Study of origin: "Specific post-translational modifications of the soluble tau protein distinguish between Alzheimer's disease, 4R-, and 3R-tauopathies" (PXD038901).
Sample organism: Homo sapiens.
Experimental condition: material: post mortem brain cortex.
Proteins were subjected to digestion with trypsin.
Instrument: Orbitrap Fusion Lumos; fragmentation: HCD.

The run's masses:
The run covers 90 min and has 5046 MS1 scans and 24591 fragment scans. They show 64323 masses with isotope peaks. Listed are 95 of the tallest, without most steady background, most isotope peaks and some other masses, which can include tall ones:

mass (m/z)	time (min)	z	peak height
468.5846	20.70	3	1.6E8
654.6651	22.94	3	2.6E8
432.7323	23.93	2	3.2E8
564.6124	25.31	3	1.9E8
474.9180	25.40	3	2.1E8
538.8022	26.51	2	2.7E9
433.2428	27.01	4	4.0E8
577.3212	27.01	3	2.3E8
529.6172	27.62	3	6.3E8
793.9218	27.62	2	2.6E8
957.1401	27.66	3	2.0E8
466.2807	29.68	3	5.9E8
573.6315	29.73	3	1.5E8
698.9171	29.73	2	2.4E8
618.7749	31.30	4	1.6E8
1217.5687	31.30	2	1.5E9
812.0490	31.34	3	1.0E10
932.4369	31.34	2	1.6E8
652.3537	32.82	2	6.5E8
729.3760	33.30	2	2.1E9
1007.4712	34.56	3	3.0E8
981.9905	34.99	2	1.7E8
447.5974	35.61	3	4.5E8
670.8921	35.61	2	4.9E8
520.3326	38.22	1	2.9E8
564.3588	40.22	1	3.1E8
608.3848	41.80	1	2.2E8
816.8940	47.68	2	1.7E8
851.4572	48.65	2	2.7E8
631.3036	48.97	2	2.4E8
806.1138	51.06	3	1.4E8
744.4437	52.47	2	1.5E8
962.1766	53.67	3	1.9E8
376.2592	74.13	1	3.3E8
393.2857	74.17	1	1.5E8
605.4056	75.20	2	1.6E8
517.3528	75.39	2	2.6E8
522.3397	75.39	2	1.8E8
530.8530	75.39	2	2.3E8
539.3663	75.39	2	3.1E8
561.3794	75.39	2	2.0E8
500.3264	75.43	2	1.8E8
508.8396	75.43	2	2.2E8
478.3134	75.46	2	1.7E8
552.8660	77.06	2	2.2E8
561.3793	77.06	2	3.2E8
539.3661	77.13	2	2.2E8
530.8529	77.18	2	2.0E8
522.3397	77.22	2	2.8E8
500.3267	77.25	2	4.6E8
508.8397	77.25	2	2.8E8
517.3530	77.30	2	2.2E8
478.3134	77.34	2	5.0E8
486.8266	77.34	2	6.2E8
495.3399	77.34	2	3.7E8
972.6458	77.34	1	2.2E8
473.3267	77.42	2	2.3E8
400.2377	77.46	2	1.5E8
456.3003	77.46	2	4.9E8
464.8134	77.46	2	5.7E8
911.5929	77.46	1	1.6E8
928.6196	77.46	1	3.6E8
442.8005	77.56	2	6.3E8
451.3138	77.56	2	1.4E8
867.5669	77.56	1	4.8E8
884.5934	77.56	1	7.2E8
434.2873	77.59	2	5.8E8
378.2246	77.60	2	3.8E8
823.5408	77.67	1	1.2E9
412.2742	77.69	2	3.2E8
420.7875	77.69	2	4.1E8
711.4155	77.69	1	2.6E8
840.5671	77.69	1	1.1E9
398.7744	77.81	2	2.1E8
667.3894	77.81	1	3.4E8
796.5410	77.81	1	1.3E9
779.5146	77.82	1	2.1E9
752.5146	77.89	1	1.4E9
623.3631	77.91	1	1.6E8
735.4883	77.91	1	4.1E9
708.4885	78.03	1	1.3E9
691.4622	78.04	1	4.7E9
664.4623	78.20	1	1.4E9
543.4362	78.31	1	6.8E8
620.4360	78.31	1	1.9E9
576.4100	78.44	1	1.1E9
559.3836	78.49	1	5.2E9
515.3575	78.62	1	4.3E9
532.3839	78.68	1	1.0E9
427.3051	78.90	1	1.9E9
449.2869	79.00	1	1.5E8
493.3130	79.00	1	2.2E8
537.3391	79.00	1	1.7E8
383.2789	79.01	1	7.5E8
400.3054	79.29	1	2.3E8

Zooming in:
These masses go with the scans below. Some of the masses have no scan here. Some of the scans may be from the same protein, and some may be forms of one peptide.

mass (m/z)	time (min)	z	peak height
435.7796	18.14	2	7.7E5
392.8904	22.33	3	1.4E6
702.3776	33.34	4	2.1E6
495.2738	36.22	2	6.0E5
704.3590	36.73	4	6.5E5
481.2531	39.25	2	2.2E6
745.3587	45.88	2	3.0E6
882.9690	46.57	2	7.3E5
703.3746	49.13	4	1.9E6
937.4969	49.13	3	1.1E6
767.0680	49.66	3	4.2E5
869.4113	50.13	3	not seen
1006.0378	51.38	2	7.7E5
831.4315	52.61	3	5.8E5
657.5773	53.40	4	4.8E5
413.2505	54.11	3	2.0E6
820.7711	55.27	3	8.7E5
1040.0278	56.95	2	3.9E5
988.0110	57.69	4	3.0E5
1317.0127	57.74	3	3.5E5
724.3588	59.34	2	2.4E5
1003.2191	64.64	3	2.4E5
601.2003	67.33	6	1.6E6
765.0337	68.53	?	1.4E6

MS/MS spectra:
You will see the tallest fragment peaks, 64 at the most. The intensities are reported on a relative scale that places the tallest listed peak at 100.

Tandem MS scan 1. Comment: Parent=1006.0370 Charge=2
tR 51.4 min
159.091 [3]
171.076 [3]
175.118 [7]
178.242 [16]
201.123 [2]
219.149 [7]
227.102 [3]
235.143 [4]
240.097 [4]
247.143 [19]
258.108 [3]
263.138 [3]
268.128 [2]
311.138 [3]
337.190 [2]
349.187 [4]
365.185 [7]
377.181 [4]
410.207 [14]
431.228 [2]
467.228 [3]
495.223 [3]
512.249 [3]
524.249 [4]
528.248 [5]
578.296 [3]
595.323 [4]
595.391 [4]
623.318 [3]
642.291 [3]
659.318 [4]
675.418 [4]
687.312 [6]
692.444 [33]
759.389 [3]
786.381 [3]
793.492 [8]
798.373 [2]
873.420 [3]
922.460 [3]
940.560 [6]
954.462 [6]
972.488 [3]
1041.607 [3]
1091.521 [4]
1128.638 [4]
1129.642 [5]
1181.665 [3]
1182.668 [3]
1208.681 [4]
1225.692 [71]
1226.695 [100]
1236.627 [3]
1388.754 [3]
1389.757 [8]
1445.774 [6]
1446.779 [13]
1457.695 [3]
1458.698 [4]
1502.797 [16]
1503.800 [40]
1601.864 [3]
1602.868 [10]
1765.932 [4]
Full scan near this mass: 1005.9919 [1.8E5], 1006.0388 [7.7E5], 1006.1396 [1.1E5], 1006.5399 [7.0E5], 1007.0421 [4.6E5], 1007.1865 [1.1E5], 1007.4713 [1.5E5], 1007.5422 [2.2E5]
Best hit: VFYVGGYPSTFTPPPLLR
Confidence: very strong
Also possible: n/a
From: Laminin subunit alpha-5 (LAMA5, O15230)
Annotation: 175.118 is y1, 595.391 is y5, 692.444 is y6, 793.492 is y7, 940.560 is y8, 1041.607 is y9, 1128.638 is y10, 1225.692 is y11, 1388.754 is y12, 1445.774 is y13, 1502.797 is y14, 1601.864 is y15, 247.143 is b2, 410.207 is b3, 623.318 is b6, 786.381 is b7, 675.418 is y6-NH3, 219.149 is a2, 595.323 is a6, 235.143 is YV-CO internal, 263.138 is YV internal, 311.138 is FY internal, 377.181 is YVGG internal, 467.228 is FYVG internal, 1129.642 is y10 isotope, 1226.695 is y11 isotope

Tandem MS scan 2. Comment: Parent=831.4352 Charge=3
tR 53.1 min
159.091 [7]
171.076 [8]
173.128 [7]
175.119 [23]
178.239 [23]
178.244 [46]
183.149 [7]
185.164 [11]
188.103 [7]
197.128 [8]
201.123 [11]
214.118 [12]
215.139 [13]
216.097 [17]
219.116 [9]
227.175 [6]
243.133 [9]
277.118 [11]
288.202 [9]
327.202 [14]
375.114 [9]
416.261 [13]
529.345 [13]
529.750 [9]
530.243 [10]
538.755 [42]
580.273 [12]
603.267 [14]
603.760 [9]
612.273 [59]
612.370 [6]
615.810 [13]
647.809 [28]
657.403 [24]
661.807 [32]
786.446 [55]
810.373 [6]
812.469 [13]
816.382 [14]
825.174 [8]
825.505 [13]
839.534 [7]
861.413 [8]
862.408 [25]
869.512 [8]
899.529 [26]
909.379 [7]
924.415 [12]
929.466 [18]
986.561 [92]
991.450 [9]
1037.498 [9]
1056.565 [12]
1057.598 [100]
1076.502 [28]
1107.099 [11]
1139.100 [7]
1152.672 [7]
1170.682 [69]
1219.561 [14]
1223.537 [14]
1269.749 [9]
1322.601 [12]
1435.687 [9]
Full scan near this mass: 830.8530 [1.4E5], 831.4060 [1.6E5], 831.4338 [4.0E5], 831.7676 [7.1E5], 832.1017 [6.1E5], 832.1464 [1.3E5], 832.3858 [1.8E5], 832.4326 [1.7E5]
Best hit: NTVSREELM(ox)M(ox)VLASLEQLQIR
Confidence: very strong
Also possible: n/a
From: Laminin subunit alpha-5 (LAMA5, O15230)
Annotation: 175.119 is y1, 288.202 is y2, 416.261 is y3, 529.345 is y4, 657.403 is y5, 786.446 is y6, 899.529 is y7, 986.561 is y8, 1057.598 is y9, 1170.682 is y10, 1269.749 is y11, 1139.100 is y19^2+, 216.097 is b2, 816.382 is b7, 929.466 is b8, 1076.502 is b9, 538.755 is b9^2+, 1223.537 is b10, 612.273 is b10^2+, 1322.601 is b11, 661.807 is b11^2+, 1435.687 is b12, 1152.672 is y10-H2O, 1107.099 is y19-CH4SO^2+, 529.750 is b9-H2O^2+, 530.243 is b9-NH3^2+, 603.267 is b10-H2O^2+, 603.760 is b10-NH3^2+, 188.103 is a2, 173.128 is TV-CO internal, 201.123 is TV internal, 215.139 is EL-CO internal, 243.133 is EL internal

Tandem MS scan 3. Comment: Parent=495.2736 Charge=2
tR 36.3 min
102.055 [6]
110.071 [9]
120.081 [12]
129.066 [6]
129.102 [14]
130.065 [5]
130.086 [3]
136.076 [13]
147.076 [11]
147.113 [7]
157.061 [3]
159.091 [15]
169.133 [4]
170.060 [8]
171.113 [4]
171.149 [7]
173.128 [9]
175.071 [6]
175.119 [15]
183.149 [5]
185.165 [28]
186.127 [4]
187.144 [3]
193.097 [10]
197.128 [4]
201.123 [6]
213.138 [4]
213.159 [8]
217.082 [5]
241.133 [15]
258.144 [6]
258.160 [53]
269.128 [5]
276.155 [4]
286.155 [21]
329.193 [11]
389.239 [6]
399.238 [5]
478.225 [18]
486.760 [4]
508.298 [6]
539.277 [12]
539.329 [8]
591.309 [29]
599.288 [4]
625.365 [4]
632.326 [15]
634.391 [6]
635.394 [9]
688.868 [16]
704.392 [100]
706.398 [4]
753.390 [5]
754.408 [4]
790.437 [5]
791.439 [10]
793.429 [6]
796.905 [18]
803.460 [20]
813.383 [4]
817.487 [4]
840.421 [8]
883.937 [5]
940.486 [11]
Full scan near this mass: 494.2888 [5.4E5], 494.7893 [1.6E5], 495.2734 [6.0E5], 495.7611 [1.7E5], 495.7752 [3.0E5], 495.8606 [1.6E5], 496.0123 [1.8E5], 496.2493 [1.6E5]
Best hit: WVLLSTDR
Confidence: very strong
Also possible: n/a
From: Laminin subunit alpha-5 (LAMA5, O15230)
Annotation: 175.119 is y1, 478.225 is y4, 591.309 is y5, 704.392 is y6, 803.460 is y7, 286.155 is b2, 399.238 is b3, 258.160 is a2, 486.760 is p-NH3^2+, 173.128 is LS-CO internal, 185.165 is VL-CO internal, 201.123 is LS internal, 213.159 is VL internal, 217.082 is TD internal, 159.091 is imm. W

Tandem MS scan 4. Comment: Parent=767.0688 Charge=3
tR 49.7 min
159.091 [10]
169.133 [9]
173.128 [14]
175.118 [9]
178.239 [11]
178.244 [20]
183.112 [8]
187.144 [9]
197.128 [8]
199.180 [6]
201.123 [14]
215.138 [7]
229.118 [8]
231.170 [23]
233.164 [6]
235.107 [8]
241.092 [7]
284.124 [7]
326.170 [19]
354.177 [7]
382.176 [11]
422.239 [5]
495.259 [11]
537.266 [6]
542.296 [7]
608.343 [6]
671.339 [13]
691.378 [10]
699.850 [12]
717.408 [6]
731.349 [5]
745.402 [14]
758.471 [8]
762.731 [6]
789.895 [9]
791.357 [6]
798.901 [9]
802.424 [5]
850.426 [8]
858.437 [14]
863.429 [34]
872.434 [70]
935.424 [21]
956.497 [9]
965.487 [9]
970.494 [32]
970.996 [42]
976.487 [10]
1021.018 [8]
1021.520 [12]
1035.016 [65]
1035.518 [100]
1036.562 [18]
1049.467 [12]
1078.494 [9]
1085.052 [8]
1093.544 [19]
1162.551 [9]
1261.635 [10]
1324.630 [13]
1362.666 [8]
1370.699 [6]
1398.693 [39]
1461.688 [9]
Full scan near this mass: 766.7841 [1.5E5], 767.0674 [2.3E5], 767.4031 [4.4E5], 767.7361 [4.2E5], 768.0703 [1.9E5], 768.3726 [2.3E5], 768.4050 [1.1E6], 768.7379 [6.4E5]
Best hit: YAFLLHGYQPAHPTFPVEVL
Confidence: very strong
Also possible: n/a
From: Laminin subunit alpha-5 (LAMA5, O15230)
Annotation: 231.170 is y2, 235.107 is b2, 382.176 is b3, 495.259 is b4, 608.343 is b5, 745.402 is b6, 802.424 is b7, 965.487 is b8, 1093.544 is b9, 1261.635 is b11, 1398.693 is b12, 699.850 is b12^2+, 798.901 is b14^2+, 872.434 is b15^2+, 970.494 is b17^2+, 1035.016 is b18^2+, 789.895 is b14-H2O^2+, 863.429 is b15-H2O^2+, 354.177 is a3, 717.408 is a6, 1370.699 is a12, 169.133 is PV-CO internal, 197.128 is PV internal, 201.123 is VE-CO internal, 229.118 is VE internal, 326.170 is PVE internal, 542.296 is PTFPV internal, 671.339 is PTFPVE internal, 970.996 is b17^2+ isotope, 1035.518 is b18^2+ isotope

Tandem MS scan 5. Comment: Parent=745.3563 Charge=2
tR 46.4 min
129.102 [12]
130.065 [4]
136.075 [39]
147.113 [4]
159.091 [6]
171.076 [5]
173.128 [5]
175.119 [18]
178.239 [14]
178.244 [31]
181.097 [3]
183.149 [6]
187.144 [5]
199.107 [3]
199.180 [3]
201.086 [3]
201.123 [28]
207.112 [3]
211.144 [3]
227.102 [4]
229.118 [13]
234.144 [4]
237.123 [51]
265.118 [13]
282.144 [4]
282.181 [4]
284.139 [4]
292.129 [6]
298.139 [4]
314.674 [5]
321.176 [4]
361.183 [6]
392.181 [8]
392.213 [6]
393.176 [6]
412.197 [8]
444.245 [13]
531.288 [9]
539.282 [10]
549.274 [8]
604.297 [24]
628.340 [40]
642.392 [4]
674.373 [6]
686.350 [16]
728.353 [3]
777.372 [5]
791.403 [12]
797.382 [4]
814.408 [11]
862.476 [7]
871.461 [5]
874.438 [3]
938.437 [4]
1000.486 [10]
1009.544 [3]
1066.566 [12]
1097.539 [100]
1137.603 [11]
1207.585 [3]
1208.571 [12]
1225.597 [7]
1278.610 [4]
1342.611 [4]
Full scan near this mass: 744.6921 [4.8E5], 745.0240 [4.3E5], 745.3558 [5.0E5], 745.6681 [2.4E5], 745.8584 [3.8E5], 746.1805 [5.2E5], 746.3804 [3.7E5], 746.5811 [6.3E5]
Best hit: TYQPWQFFASSK
Confidence: very strong
Also possible: n/a
From: Laminin subunit alpha-5 (LAMA5, O15230)
Annotation: 147.113 is y1, 234.144 is y2, 321.176 is y3, 392.213 is y4, 539.282 is y5, 686.350 is y6, 814.408 is y7, 1000.486 is y8, 1097.539 is y9, 549.274 is y9^2+, 1225.597 is y10, 265.118 is b2, 393.176 is b3, 129.102 is y1-H2O, 797.382 is y7-NH3, 1207.585 is y10-H2O, 1208.571 is y10-NH3, 604.297 is y10-H2O^2+, 237.123 is a2, 284.139 is PW internal, 292.129 is YQ internal, 412.197 is QPW internal, 777.372 is PWQFFA internal, 136.075 is imm. Y, 159.091 is imm. W
Probably mixed in: AAPLAGFGYGLPISR [z=2] - 175.119 is y1, 628.340 is b7, 642.392 is y6, 862.476 is y8, 1009.544 is y9, 1066.566 is y10, 1137.603 is y11

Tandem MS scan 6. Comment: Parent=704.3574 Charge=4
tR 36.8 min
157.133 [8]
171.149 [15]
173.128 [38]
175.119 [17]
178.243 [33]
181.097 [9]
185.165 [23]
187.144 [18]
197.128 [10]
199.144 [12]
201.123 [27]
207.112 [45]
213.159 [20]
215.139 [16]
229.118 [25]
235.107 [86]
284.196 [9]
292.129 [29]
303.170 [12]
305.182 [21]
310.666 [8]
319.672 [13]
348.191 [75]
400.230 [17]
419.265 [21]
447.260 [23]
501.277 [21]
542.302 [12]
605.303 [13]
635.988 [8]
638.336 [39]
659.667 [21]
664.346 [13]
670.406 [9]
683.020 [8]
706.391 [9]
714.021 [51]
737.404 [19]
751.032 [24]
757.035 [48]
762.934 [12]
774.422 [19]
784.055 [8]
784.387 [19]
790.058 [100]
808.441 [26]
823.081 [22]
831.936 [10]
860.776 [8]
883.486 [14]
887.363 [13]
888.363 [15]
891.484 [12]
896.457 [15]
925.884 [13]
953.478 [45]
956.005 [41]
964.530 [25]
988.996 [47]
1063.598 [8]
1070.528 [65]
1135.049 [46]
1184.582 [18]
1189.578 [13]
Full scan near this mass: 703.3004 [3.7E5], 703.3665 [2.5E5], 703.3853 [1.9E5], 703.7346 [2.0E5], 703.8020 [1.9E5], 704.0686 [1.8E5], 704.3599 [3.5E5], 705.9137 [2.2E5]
Best hit: YALVVEYANEDARQEVGVAVHTPQR
Confidence: very strong
Also possible: n/a
From: Laminin subunit alpha-5 (LAMA5, O15230)
Annotation: 175.119 is y1, 400.230 is y3, 501.277 is y4, 638.336 is y5, 319.672 is y5^2+, 737.404 is y6, 808.441 is y7, 964.530 is y9, 1063.598 is y10, 774.422 is y14^2+, 831.936 is y15^2+, 896.457 is y16^2+, 953.478 is y17^2+, 635.988 is y17^3+, 988.996 is y18^2+, 659.667 is y18^3+, 1070.528 is y19^2+, 714.021 is y19^3+, 1135.049 is y20^2+, 757.035 is y20^3+, 1184.582 is y21^2+, 790.058 is y21^3+, 823.081 is y22^3+, 860.776 is y23^3+, 235.107 is b2, 348.191 is b3, 447.260 is b4, 310.666 is y5-H2O^2+, 207.112 is a2, 419.265 is a4, 171.149 is VV-CO internal, 185.165 is LV-CO internal, 199.144 is VV internal, 201.123 is VE-CO internal, 213.159 is LV internal, 229.118 is VE internal, 284.196 is ALV internal

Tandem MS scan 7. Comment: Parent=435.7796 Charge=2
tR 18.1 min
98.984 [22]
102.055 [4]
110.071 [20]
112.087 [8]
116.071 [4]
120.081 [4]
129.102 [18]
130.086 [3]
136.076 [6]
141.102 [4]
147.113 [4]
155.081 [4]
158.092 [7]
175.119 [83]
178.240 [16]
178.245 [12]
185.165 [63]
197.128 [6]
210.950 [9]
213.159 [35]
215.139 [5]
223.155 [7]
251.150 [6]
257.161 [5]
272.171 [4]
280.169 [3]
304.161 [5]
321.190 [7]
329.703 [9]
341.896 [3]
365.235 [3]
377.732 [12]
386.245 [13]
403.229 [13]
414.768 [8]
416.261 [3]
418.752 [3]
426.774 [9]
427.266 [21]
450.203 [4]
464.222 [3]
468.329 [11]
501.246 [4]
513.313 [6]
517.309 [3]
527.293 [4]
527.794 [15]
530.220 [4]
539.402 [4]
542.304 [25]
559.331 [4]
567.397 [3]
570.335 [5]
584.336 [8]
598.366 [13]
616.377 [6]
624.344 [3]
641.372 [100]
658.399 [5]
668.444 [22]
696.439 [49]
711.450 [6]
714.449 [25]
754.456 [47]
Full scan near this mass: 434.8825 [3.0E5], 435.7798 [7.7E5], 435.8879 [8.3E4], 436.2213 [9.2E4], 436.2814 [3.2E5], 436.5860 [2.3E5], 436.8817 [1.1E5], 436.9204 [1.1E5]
Best hit: VLVRVER
Confidence: very strong
Also possible: n/a
From: Laminin subunit alpha-5 (LAMA5, O15230)
Annotation: 175.119 is y1, 304.161 is y2, 403.229 is y3, 559.331 is y4, 280.169 is y4^2+, 658.399 is y5, 329.703 is y5^2+, 386.245 is y6^2+, 213.159 is b2, 468.329 is b4, 567.397 is b5, 696.439 is b6, 158.092 is y1-NH3, 542.304 is y4-NH3, 641.372 is y5-NH3, 321.190 is y5-NH3^2+, 754.456 is y6-NH3, 377.732 is y6-NH3^2+, 185.165 is a2, 539.402 is a5, 668.444 is a6, 426.774 is p-H2O^2+, 427.266 is p-NH3^2+, 102.055 is imm. E, 112.087 is imm. R-NH3

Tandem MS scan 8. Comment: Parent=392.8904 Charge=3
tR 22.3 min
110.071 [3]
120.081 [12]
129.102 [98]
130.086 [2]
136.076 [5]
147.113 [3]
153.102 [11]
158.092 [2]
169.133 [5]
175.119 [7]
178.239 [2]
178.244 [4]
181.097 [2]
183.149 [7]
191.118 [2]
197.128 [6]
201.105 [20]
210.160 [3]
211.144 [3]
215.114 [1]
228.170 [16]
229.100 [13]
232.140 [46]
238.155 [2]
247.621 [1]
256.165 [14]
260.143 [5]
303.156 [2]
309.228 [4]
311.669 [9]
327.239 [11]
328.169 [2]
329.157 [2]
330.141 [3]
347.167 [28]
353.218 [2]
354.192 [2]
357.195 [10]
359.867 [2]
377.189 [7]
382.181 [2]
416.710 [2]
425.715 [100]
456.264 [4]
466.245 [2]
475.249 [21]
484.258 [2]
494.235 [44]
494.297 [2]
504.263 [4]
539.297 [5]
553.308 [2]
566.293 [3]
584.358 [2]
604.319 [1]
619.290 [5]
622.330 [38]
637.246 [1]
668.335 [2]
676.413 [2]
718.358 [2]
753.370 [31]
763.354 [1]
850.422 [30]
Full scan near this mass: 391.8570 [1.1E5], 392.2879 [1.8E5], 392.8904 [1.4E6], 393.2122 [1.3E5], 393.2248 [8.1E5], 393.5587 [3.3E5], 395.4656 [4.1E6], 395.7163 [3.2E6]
Best hit: VKVPMKFN(deam)GR
Confidence: very strong
Also possible: n/a
From: Laminin subunit alpha-5 (LAMA5, O15230)
Annotation: 175.119 is y1, 232.140 is y2, 347.167 is y3, 494.235 is y4, 247.621 is y4^2+, 622.330 is y5, 311.669 is y5^2+, 753.370 is y6, 377.189 is y6^2+, 850.422 is y7, 425.715 is y7^2+, 475.249 is y8^2+, 539.297 is y9^2+, 359.867 is y9^3+, 228.170 is b2, 327.239 is b3, 158.092 is y1-NH3, 215.114 is y2-NH3, 329.157 is y3-H2O, 330.141 is y3-NH3, 303.156 is y5-NH3^2+, 210.160 is b2-H2O, 211.144 is b2-NH3, 309.228 is b3-H2O, 169.133 is VP-CO internal, 197.128 is VP internal, 201.105 is PM-CO internal, 229.100 is PM internal, 260.143 is MK internal, 328.169 is VPM internal, 357.195 is PMK internal, 456.264 is KVPM internal, 504.263 is PMKF internal, 619.290 is PMKFN(deam) internal, 120.081 is imm. F

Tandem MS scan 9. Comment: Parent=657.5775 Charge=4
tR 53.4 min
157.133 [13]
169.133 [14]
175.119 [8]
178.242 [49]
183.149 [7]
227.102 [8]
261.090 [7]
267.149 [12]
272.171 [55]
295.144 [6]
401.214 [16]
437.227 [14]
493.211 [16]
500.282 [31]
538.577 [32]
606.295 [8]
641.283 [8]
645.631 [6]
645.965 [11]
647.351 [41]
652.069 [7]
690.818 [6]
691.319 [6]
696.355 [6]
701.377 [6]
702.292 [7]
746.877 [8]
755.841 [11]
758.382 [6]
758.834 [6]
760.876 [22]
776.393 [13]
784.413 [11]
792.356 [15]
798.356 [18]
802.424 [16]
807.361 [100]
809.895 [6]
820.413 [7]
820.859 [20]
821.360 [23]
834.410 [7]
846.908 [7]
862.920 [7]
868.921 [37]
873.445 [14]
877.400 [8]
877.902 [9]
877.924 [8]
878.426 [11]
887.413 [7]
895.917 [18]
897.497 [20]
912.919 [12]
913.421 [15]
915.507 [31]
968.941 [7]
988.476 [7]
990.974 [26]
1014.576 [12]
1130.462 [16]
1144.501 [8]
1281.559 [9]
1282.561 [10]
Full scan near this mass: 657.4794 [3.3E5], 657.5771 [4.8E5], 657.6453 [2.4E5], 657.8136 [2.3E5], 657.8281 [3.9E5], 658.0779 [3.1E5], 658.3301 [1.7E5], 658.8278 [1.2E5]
Best hit: FFLHGVTLVPIEEFSPEFVEPR and a calcium ion in place of two protons (+37.947 Da), position not fixed by the fragments
Confidence: strong
Also possible: n/a
From: Laminin subunit alpha-5 (LAMA5, O15230)
Annotation: 175.119 is y1, 272.171 is y2, 401.214 is y3, 500.282 is y4, 647.351 is y5, 776.393 is y6, 873.445 is y7, 437.227 is y7^2+, 702.292 is y11^2+, 758.834 is y12^2+, 807.361 is y13^2+, 295.144 is b2, 701.377 is b6, 802.424 is b7, 915.507 is b8, 1014.576 is b9, 696.355 is b12^2+, 760.876 is b13^2+, 834.410 is b14^2+, 877.924 is b15^2+, 990.974 is b17^2+, 758.382 is y6-H2O, 798.356 is y13-H2O^2+, 784.413 is b7-H2O, 897.497 is b8-H2O, 868.921 is b15-H2O^2+, 267.149 is a2, 227.102 is PE internal, 878.426 is b15^2+ isotope

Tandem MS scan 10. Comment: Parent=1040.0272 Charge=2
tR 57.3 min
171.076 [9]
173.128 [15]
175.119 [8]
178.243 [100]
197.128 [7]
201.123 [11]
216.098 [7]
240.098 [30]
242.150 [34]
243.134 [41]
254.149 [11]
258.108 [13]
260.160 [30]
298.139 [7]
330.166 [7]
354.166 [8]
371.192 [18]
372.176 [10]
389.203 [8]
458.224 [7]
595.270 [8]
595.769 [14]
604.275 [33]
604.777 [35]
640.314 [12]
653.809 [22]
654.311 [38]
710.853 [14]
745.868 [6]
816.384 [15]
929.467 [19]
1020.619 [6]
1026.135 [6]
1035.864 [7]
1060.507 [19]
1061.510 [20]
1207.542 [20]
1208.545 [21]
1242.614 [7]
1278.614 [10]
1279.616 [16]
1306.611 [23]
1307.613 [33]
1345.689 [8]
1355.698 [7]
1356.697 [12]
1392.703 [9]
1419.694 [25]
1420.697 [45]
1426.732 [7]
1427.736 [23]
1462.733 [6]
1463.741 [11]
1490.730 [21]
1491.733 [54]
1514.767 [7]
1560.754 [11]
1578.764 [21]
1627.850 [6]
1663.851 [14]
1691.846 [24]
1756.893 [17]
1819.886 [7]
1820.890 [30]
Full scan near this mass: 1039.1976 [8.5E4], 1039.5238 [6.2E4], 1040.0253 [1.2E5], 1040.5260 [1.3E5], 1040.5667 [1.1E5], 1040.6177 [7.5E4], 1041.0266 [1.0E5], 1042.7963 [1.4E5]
Compared with scan 2, the neutral mass is about 413.24 Da lighter. The peaks in common include scan 2's b2, b7 and b8.
Best hit: NTVSREELMM(ox)VLASLEQL
Confidence: strong
Also possible: n/a
From: Laminin subunit alpha-5 (LAMA5, O15230)
Annotation: 260.160 is y2, 389.203 is y3, 1392.703 is y12, 216.098 is b2, 816.384 is b7, 929.467 is b8, 1060.507 is b9, 1207.542 is b10, 604.275 is b10^2+, 1306.611 is b11, 653.809 is b11^2+, 1419.694 is b12, 1490.730 is b13, 745.868 is b13^2+, 1819.886 is b16, 242.150 is y2-H2O, 243.134 is y2-NH3, 371.192 is y3-H2O, 372.176 is y3-NH3, 298.139 is b3-NH3, 595.270 is b10-H2O^2+, 1242.614 is b11-CH4SO, 1355.698 is b12-CH4SO, 1426.732 is b13-CH4SO, 1278.614 is a11, 1462.733 is a13, 330.166 is SLE internal, 458.224 is SLEQ internal, 604.777 is b10^2+ isotope, 1061.510 is b9 isotope, 1208.545 is b10 isotope, 1307.613 is b11 isotope, 1463.741 is a13 isotope

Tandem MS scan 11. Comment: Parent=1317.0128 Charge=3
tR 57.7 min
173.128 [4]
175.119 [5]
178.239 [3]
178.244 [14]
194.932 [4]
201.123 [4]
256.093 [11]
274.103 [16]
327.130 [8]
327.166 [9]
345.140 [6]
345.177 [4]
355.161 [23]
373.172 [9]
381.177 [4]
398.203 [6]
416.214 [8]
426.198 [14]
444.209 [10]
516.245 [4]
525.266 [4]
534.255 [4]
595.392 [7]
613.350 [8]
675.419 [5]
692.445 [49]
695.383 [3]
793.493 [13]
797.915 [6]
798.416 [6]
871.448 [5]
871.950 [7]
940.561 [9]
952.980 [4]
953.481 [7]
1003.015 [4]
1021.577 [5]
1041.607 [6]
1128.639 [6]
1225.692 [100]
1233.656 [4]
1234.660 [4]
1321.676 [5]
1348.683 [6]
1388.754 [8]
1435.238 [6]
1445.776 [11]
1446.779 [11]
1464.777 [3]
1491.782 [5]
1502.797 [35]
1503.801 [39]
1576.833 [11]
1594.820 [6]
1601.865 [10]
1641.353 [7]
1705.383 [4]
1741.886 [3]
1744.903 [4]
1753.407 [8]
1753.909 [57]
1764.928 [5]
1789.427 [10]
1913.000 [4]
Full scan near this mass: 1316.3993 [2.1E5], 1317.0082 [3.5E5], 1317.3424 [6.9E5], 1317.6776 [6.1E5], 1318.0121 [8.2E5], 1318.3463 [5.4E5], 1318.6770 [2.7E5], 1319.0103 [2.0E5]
Relative to scan 1, the neutral mass is about 1937.96 Da heavier. The peaks in common include that scan's y8, y9, y10, y11, y12, y13, y14 and y15.
Best hit: GDTVAPGAEGLLNLRPDDFVFYVGGYPSTFTPPPLLR
Confidence: strong
Also possible: n/a
From: Laminin subunit alpha-5 (LAMA5, O15230)
Annotation: 175.119 is y1, 595.392 is y5, 692.445 is y6, 793.493 is y7, 940.561 is y8, 1041.607 is y9, 1128.639 is y10, 1225.692 is y11, 613.350 is y11^2+, 1388.754 is y12, 1445.776 is y13, 1502.797 is y14, 1601.865 is y15, 1764.928 is y16, 1753.407 is y32^2+, 274.103 is b3, 373.172 is b4, 444.209 is b5, 1464.777 is b15, 675.419 is y6-NH3, 1744.903 is y32-NH3^2+, 256.093 is b3-H2O, 355.161 is b4-H2O, 426.198 is b5-H2O, 1446.779 is b15-H2O, 345.177 is a4, 416.214 is a5, 173.128 is TV-CO internal, 201.123 is TV internal, 525.266 is PGAEGL internal, 534.255 is PSTFT internal, 1503.801 is y14 isotope

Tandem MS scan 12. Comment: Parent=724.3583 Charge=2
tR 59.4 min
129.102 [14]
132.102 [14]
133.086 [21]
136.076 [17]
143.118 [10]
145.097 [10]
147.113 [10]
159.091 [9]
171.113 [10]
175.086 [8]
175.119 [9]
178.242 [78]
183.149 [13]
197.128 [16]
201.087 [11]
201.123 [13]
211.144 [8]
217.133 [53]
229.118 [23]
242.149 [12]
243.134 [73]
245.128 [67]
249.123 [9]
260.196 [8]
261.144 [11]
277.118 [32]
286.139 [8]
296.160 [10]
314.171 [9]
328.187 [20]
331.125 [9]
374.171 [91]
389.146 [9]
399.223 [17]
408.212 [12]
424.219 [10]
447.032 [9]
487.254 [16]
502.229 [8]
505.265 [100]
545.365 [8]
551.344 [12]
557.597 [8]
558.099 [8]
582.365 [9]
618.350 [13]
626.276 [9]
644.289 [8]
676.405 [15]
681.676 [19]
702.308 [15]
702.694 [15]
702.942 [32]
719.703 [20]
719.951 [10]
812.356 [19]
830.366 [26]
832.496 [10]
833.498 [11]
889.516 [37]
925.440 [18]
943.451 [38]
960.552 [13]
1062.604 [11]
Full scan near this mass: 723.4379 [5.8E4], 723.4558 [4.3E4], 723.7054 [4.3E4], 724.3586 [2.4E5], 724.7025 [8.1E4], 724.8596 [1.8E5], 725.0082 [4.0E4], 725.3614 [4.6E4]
Best hit: EALQSDWLPFEL
Confidence: very strong
Also possible: n/a
From: UBX domain-containing protein 6 (UBXN6, Q9BZV1)
Annotation: 132.102 is y1, 261.144 is y2, 408.212 is y3, 505.265 is y4, 618.350 is y5, 201.087 is b2, 314.171 is b3, 644.289 is b6, 830.366 is b7, 943.451 is b8, 243.134 is y2-H2O, 487.254 is y4-H2O, 296.160 is b3-H2O, 424.219 is b4-H2O, 626.276 is b6-H2O, 812.356 is b7-H2O, 925.440 is b8-H2O, 331.125 is QSD internal, 374.171 is PFE internal, 389.146 is SDW internal, 502.229 is SDWL internal, 159.091 is imm. W

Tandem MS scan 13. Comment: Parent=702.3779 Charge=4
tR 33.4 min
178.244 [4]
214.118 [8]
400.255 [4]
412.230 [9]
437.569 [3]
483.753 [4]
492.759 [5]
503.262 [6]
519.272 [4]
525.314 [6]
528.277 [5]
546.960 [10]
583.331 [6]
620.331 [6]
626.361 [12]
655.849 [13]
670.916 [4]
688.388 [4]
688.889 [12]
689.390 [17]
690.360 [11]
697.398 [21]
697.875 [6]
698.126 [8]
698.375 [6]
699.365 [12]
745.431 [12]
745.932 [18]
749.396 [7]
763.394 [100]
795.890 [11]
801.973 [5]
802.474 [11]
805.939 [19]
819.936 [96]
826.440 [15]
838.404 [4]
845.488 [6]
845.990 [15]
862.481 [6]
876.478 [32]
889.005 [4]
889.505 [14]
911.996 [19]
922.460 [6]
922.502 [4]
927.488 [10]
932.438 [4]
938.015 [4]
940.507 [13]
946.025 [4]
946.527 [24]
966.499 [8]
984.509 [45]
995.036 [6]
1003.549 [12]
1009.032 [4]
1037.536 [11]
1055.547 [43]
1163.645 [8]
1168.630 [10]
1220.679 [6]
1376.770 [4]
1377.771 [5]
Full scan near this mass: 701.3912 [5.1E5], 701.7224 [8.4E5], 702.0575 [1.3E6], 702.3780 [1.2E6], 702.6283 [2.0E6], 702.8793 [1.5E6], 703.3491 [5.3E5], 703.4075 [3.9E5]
Best hit: RLGGQAVGTRDQASQLLAGTEATLGHAK
Confidence: very strong
Also possible: n/a
From: Laminin subunit alpha-5 (LAMA5, O15230)
Annotation: 412.230 is y4, 525.314 is y5, 626.361 is y6, 697.398 is y7, 826.440 is y8, 927.488 is y9, 984.509 is y10, 492.759 is y10^2+, 1055.547 is y11, 528.277 is y11^2+, 1168.630 is y12, 583.331 is b6, 620.331 is b12^2+, 655.849 is b13^2+, 437.569 is b13^3+, 699.365 is b14^2+, 763.394 is b15^2+, 819.936 is b16^2+, 546.960 is b16^3+, 876.478 is b17^2+, 911.996 is b18^2+, 940.507 is b19^2+, 966.499 is y10-H2O, 483.753 is y10-H2O^2+, 1037.536 is y11-H2O, 519.272 is y11-H2O^2+, 690.360 is b14-H2O^2+, 697.875 is p-H2O^4+, 698.126 is p-NH3^4+, 698.375 is p-NH3^4+ isotope

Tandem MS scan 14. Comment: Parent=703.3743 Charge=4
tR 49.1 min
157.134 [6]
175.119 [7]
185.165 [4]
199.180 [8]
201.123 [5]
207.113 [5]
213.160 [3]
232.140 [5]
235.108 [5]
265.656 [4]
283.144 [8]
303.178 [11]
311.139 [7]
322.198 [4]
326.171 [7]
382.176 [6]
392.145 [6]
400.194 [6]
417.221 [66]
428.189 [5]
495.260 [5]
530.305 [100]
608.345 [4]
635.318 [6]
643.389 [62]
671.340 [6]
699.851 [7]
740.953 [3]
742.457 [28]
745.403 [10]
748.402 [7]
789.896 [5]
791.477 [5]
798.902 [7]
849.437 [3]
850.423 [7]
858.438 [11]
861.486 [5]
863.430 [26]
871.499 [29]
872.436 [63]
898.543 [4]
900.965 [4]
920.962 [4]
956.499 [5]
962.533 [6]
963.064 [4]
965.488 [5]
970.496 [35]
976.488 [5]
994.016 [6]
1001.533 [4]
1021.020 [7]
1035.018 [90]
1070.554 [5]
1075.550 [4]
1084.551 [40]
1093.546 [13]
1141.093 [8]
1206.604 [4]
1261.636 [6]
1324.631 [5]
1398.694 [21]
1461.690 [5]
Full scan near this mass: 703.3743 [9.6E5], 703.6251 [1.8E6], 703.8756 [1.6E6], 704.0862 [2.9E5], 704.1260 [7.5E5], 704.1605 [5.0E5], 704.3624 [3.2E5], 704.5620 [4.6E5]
Against scan 4, the neutral mass is about 511.28 Da heavier. Recurring here: that scan's b9, b11, b12, b12^2+, b14^2+, b15^2+, b17^2+ and b18^2+. Moved by the same mass: scan 4's y2 to 742.457 (y7 here).
Best hit: YAFLLHGYQPAHPTFPVEVLINAGR
Confidence: very strong
Also possible: n/a
From: Laminin subunit alpha-5 (LAMA5, O15230)
Annotation: 175.119 is y1, 232.140 is y2, 303.178 is y3, 417.221 is y4, 530.305 is y5, 265.656 is y5^2+, 643.389 is y6, 322.198 is y6^2+, 742.457 is y7, 871.499 is y8, 235.108 is b2, 382.176 is b3, 495.260 is b4, 608.345 is b5, 745.403 is b6, 965.488 is b8, 1093.546 is b9, 1261.636 is b11, 1398.694 is b12, 699.851 is b12^2+, 798.902 is b14^2+, 872.436 is b15^2+, 920.962 is b16^2+, 970.496 is b17^2+, 1035.018 is b18^2+, 1084.551 is b19^2+, 1141.093 is b20^2+, 400.194 is y4-NH3, 789.896 is b14-H2O^2+, 863.430 is b15-H2O^2+, 207.113 is a2, 185.165 is VL-CO internal, 213.160 is VL internal, 326.171 is PVE internal, 671.340 is PTFPVE internal

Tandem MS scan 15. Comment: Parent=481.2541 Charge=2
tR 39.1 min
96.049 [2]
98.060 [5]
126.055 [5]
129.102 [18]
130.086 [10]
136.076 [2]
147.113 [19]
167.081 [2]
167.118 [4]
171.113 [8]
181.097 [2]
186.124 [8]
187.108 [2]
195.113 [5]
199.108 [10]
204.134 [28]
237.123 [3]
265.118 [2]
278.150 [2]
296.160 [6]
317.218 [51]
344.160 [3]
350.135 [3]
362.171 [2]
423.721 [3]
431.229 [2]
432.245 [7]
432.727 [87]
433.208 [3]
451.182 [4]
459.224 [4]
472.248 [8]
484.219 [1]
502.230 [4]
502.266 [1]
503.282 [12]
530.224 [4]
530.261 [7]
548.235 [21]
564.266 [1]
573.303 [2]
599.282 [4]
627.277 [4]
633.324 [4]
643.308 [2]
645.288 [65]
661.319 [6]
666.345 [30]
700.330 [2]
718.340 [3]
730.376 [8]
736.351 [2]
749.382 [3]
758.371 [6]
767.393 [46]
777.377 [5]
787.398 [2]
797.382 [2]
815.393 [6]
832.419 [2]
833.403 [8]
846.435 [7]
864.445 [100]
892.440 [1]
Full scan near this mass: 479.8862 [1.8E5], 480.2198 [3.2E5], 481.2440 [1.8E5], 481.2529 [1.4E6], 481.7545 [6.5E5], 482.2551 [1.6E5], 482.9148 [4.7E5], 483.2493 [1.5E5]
Best hit: (ac)-MKDIDIGK
Confidence: moderate
Also possible: PPYTVAADK (very weak)
From: ATP-binding cassette sub-family C member 5 (ABCC5, O15440), if the peptide is right
Annotation, taking the likeliest candidate: 147.113 is y1, 204.134 is y2, 317.218 is y3, 432.245 is y4, 530.261 is b4, 645.288 is b5, 758.371 is b6, 815.393 is b7, 129.102 is y1-H2O, 130.086 is y1-NH3, 186.124 is y2-H2O, 187.108 is y2-NH3, 627.277 is b5-H2O, 797.382 is b7-H2O, 502.266 is a4, 730.376 is a6, 787.398 is a7, 472.248 is p-H2O^2+

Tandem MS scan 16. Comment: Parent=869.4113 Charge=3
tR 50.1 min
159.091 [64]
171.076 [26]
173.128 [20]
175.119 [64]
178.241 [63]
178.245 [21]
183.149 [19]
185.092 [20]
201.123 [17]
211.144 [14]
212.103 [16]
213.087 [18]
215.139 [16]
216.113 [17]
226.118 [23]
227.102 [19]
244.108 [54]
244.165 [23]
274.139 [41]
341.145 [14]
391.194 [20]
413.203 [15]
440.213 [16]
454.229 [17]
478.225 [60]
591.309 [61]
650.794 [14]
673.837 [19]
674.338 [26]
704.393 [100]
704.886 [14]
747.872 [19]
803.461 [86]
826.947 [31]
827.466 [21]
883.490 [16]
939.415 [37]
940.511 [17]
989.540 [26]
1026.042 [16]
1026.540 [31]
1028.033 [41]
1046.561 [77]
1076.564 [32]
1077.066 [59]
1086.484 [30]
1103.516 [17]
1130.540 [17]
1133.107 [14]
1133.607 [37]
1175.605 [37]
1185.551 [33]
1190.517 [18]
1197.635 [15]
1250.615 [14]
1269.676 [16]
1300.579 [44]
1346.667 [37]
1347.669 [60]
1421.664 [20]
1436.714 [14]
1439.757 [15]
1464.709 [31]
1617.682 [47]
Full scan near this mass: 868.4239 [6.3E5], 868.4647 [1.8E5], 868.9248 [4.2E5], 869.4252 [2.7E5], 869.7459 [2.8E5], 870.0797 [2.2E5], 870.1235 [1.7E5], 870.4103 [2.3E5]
Compared with scan 3, this peptide measures about 1616.68 Da heavier. Shared peaks include scan 3's y1, y4, y5, y6 and y7.
Best hit: SSSYTRQEFVDMEGWVLLSTDR
Confidence: very strong
Also possible: n/a
From: Laminin subunit alpha-5 (LAMA5, O15230)
Annotation: 175.119 is y1, 391.194 is y3, 478.225 is y4, 591.309 is y5, 704.393 is y6, 803.461 is y7, 989.540 is y8, 1046.561 is y9, 1175.605 is y10, 1421.664 is y12, 939.415 is b8, 1086.484 is b9, 1185.551 is b10, 1300.579 is b11, 650.794 is b11^2+, 1617.682 is b14, 173.128 is LS-CO internal, 201.123 is LS internal, 216.113 is GW-CO internal, 244.108 is GW internal, 159.091 is imm. W

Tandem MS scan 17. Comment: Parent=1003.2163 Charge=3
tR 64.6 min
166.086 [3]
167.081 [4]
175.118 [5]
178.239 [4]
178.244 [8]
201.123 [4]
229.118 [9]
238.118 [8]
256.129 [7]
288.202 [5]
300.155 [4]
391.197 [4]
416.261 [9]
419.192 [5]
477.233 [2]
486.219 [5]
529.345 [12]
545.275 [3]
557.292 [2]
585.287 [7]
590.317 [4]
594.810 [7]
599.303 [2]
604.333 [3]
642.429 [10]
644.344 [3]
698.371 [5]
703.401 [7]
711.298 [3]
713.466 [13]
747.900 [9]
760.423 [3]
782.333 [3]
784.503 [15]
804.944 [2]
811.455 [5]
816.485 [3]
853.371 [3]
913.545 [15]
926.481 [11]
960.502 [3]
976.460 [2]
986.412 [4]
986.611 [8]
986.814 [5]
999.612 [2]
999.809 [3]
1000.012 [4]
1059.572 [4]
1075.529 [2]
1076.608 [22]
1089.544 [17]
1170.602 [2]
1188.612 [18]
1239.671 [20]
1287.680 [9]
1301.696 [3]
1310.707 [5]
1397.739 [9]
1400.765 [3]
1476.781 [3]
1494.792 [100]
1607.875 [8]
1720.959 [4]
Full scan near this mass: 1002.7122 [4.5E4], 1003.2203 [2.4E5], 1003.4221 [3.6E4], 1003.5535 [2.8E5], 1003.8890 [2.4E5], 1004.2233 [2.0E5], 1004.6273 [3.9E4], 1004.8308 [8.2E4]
Best hit: VEAEGVLLDYVVLLPSAYYEAALLQLR
Confidence: very strong
Also possible: n/a
From: Laminin subunit alpha-5 (LAMA5, O15230)
Annotation: 175.118 is y1, 288.202 is y2, 416.261 is y3, 529.345 is y4, 642.429 is y5, 713.466 is y6, 784.503 is y7, 913.545 is y8, 1076.608 is y9, 1239.671 is y10, 1310.707 is y11, 1397.739 is y12, 1494.792 is y13, 747.900 is y13^2+, 1607.875 is y14, 1720.959 is y15, 229.118 is b2, 300.155 is b3, 486.219 is b5, 585.287 is b6, 698.371 is b7, 811.455 is b8, 926.481 is b9, 1089.544 is b10, 1188.612 is b11, 1287.680 is b12, 1400.765 is b13, 1059.572 is y9-NH3, 1476.781 is y13-H2O, 1170.602 is b11-H2O, 201.123 is a2, 557.292 is a6, 238.118 is PSA-H2O internal, 256.129 is PSA internal, 419.192 is PSAY internal, 477.233 is DYVV internal, 711.298 is PSAYYE internal

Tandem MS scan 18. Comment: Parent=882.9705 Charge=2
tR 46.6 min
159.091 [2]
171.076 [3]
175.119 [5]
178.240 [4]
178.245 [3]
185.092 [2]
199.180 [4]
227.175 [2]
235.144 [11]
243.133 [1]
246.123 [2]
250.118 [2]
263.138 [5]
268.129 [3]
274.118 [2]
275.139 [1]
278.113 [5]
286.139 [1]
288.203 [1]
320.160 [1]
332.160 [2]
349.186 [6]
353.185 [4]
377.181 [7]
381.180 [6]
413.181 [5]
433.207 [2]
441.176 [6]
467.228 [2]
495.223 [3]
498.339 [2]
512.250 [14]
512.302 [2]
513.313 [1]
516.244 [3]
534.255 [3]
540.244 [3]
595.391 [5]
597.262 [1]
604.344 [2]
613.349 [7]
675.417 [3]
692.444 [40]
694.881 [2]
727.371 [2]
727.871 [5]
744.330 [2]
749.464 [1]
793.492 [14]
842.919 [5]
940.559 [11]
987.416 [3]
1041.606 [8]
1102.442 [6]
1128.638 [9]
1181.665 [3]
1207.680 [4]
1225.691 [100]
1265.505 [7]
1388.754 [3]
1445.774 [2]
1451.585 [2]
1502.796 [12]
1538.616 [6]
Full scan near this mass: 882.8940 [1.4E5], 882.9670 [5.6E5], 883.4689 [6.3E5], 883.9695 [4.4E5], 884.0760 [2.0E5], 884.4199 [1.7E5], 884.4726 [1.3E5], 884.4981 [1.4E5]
Against scan 1, the neutral mass is about 246.13 Da lighter. The peaks in common include that scan's y7, y8, y9, y10, y11, y12, y13 and y14. Shifted by that mass: that scan's b6 to 377.181 (b4 here), b7 to 540.244 (b5 here).
Best hit: YVGGYPSTFTPPPLLR
Confidence: very strong
Also possible: n/a
From: Laminin subunit alpha-5 (LAMA5, O15230)
Annotation: 175.119 is y1, 288.203 is y2, 498.339 is y4, 595.391 is y5, 692.444 is y6, 793.492 is y7, 940.559 is y8, 1041.606 is y9, 1128.638 is y10, 1225.691 is y11, 613.349 is y11^2+, 1388.754 is y12, 694.881 is y12^2+, 1445.774 is y13, 1502.796 is y14, 263.138 is b2, 320.160 is b3, 377.181 is b4, 540.244 is b5, 675.417 is y6-NH3, 512.302 is y9-H2O^2+, 1207.680 is y11-H2O, 604.344 is y11-H2O^2+, 235.144 is a2, 349.186 is a4, 512.250 is a5, 185.092 is PS internal, 199.180 is LL-CO internal, 227.175 is LL internal, 268.129 is PST-H2O internal, 278.113 is GGY internal, 286.139 is PST internal, 433.207 is PSTF internal, 534.255 is PSTFT internal

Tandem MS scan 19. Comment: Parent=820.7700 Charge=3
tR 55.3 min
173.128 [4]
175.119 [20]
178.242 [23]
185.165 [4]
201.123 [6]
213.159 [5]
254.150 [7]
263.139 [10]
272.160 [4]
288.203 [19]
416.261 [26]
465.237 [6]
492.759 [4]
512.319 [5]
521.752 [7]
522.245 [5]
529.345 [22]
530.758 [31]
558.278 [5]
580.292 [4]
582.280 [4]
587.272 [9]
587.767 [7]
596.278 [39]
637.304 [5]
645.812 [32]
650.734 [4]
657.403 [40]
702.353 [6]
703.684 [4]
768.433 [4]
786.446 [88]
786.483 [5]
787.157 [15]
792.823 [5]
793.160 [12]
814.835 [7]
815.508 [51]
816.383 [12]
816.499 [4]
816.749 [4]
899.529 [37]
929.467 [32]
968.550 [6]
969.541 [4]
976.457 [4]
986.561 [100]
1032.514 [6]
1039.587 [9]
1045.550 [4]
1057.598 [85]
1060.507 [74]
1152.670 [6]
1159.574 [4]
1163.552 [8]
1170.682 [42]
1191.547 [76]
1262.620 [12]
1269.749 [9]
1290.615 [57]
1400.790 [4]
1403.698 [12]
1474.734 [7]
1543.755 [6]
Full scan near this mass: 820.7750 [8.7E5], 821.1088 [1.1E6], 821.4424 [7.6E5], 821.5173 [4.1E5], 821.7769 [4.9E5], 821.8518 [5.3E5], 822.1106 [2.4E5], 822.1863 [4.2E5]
Relative to scan 2, this peptide measures about 32.00 Da lighter. The peaks in common include scan 2's y4, y5, y6, y7, y8, y9, y10 and y11. Shifted by that mass, divided by the ion's charge: that scan's b10 to 1191.547, b10^2+ to 596.278, b11 to 1290.615, b11^2+ to 645.812, b12 to 1403.698.
Best hit: NTVSREELMMVLASLEQLQIR
Confidence: very strong
Also possible: n/a
From: Laminin subunit alpha-5 (LAMA5, O15230)
Annotation: 175.119 is y1, 288.203 is y2, 416.261 is y3, 529.345 is y4, 657.403 is y5, 786.446 is y6, 899.529 is y7, 986.561 is y8, 1057.598 is y9, 1170.682 is y10, 1269.749 is y11, 1400.790 is y12, 816.383 is b7, 929.467 is b8, 465.237 is b8^2+, 1060.507 is b9, 530.758 is b9^2+, 1191.547 is b10, 596.278 is b10^2+, 1290.615 is b11, 645.812 is b11^2+, 1403.698 is b12, 702.353 is b12^2+, 1474.734 is b13, 512.319 is y4-NH3, 768.433 is y6-H2O, 968.550 is y8-H2O, 969.541 is y8-NH3, 1039.587 is y9-H2O, 1152.670 is y10-H2O, 521.752 is b9-H2O^2+, 522.245 is b9-NH3^2+, 587.272 is b10-H2O^2+, 587.767 is b10-NH3^2+, 637.304 is b11-NH3^2+, 1543.755 is b14-H2O, 1032.514 is a9, 1163.552 is a10, 1262.620 is a11, 173.128 is TV-CO internal, 185.165 is VL-CO internal, 201.123 is TV internal, 213.159 is VL internal, 254.150 is LAS-H2O internal, 272.160 is LAS internal

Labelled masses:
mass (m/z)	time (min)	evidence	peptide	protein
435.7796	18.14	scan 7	VLVRVER	LAMA5
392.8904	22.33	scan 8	VKVPMKFN(deam)GR	LAMA5
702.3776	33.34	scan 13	RLGGQAVGTRDQASQLLAGTEATLGHAK	LAMA5
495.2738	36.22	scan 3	WVLLSTDR	LAMA5
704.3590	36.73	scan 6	YALVVEYANEDARQEVGVAVHTPQR	LAMA5
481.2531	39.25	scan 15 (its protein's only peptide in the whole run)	(ac)-MKDIDIGK (uncertain)	ABCC5, if the peptide is right (rests on one peptide)
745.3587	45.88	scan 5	TYQPWQFFASSK	LAMA5
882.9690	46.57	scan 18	YVGGYPSTFTPPPLLR	LAMA5
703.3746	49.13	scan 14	YAFLLHGYQPAHPTFPVEVLINAGR	LAMA5
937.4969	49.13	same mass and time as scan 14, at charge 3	YAFLLHGYQPAHPTFPVEVLINAGR	LAMA5
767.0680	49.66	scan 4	YAFLLHGYQPAHPTFPVEVL	LAMA5
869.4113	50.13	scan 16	SSSYTRQEFVDMEGWVLLSTDR	LAMA5
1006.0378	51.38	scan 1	VFYVGGYPSTFTPPPLLR	LAMA5
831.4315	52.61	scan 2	NTVSREELM(ox)M(ox)VLASLEQLQIR	LAMA5
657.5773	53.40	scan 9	FFLHGVTLVPIEEFSPEFVEPR + a calcium ion in place of two protons (+37.947 Da) (site open)	LAMA5
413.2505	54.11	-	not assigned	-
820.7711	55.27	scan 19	NTVSREELMMVLASLEQLQIR	LAMA5
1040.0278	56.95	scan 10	NTVSREELMM(ox)VLASLEQL	LAMA5
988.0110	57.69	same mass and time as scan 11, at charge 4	GDTVAPGAEGLLNLRPDDFVFYVGGYPSTFTPPPLLR	LAMA5
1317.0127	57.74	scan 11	GDTVAPGAEGLLNLRPDDFVFYVGGYPSTFTPPPLLR	LAMA5
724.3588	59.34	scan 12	EALQSDWLPFEL	UBXN6
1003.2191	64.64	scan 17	VEAEGVLLDYVVLLPSAYYEAALLQLR	LAMA5
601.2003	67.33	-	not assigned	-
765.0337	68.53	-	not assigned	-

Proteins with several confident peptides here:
- Scans 1, 2, 3, 4, 5, 6, 7, 8, 9, 10, 11, 13, 14, 16, 17, 18 and 19: 16 peptides of Laminin subunit alpha-5 (LAMA5, O15230). These scans cover residues 181-192, 1000-1026, 1109-1133, 1182-1203, 1299-1323, 1639-1660, 1776-1796, 2249-2276, 2733-2742, 2856-2892 and 3039-3045 of its 3695 residues.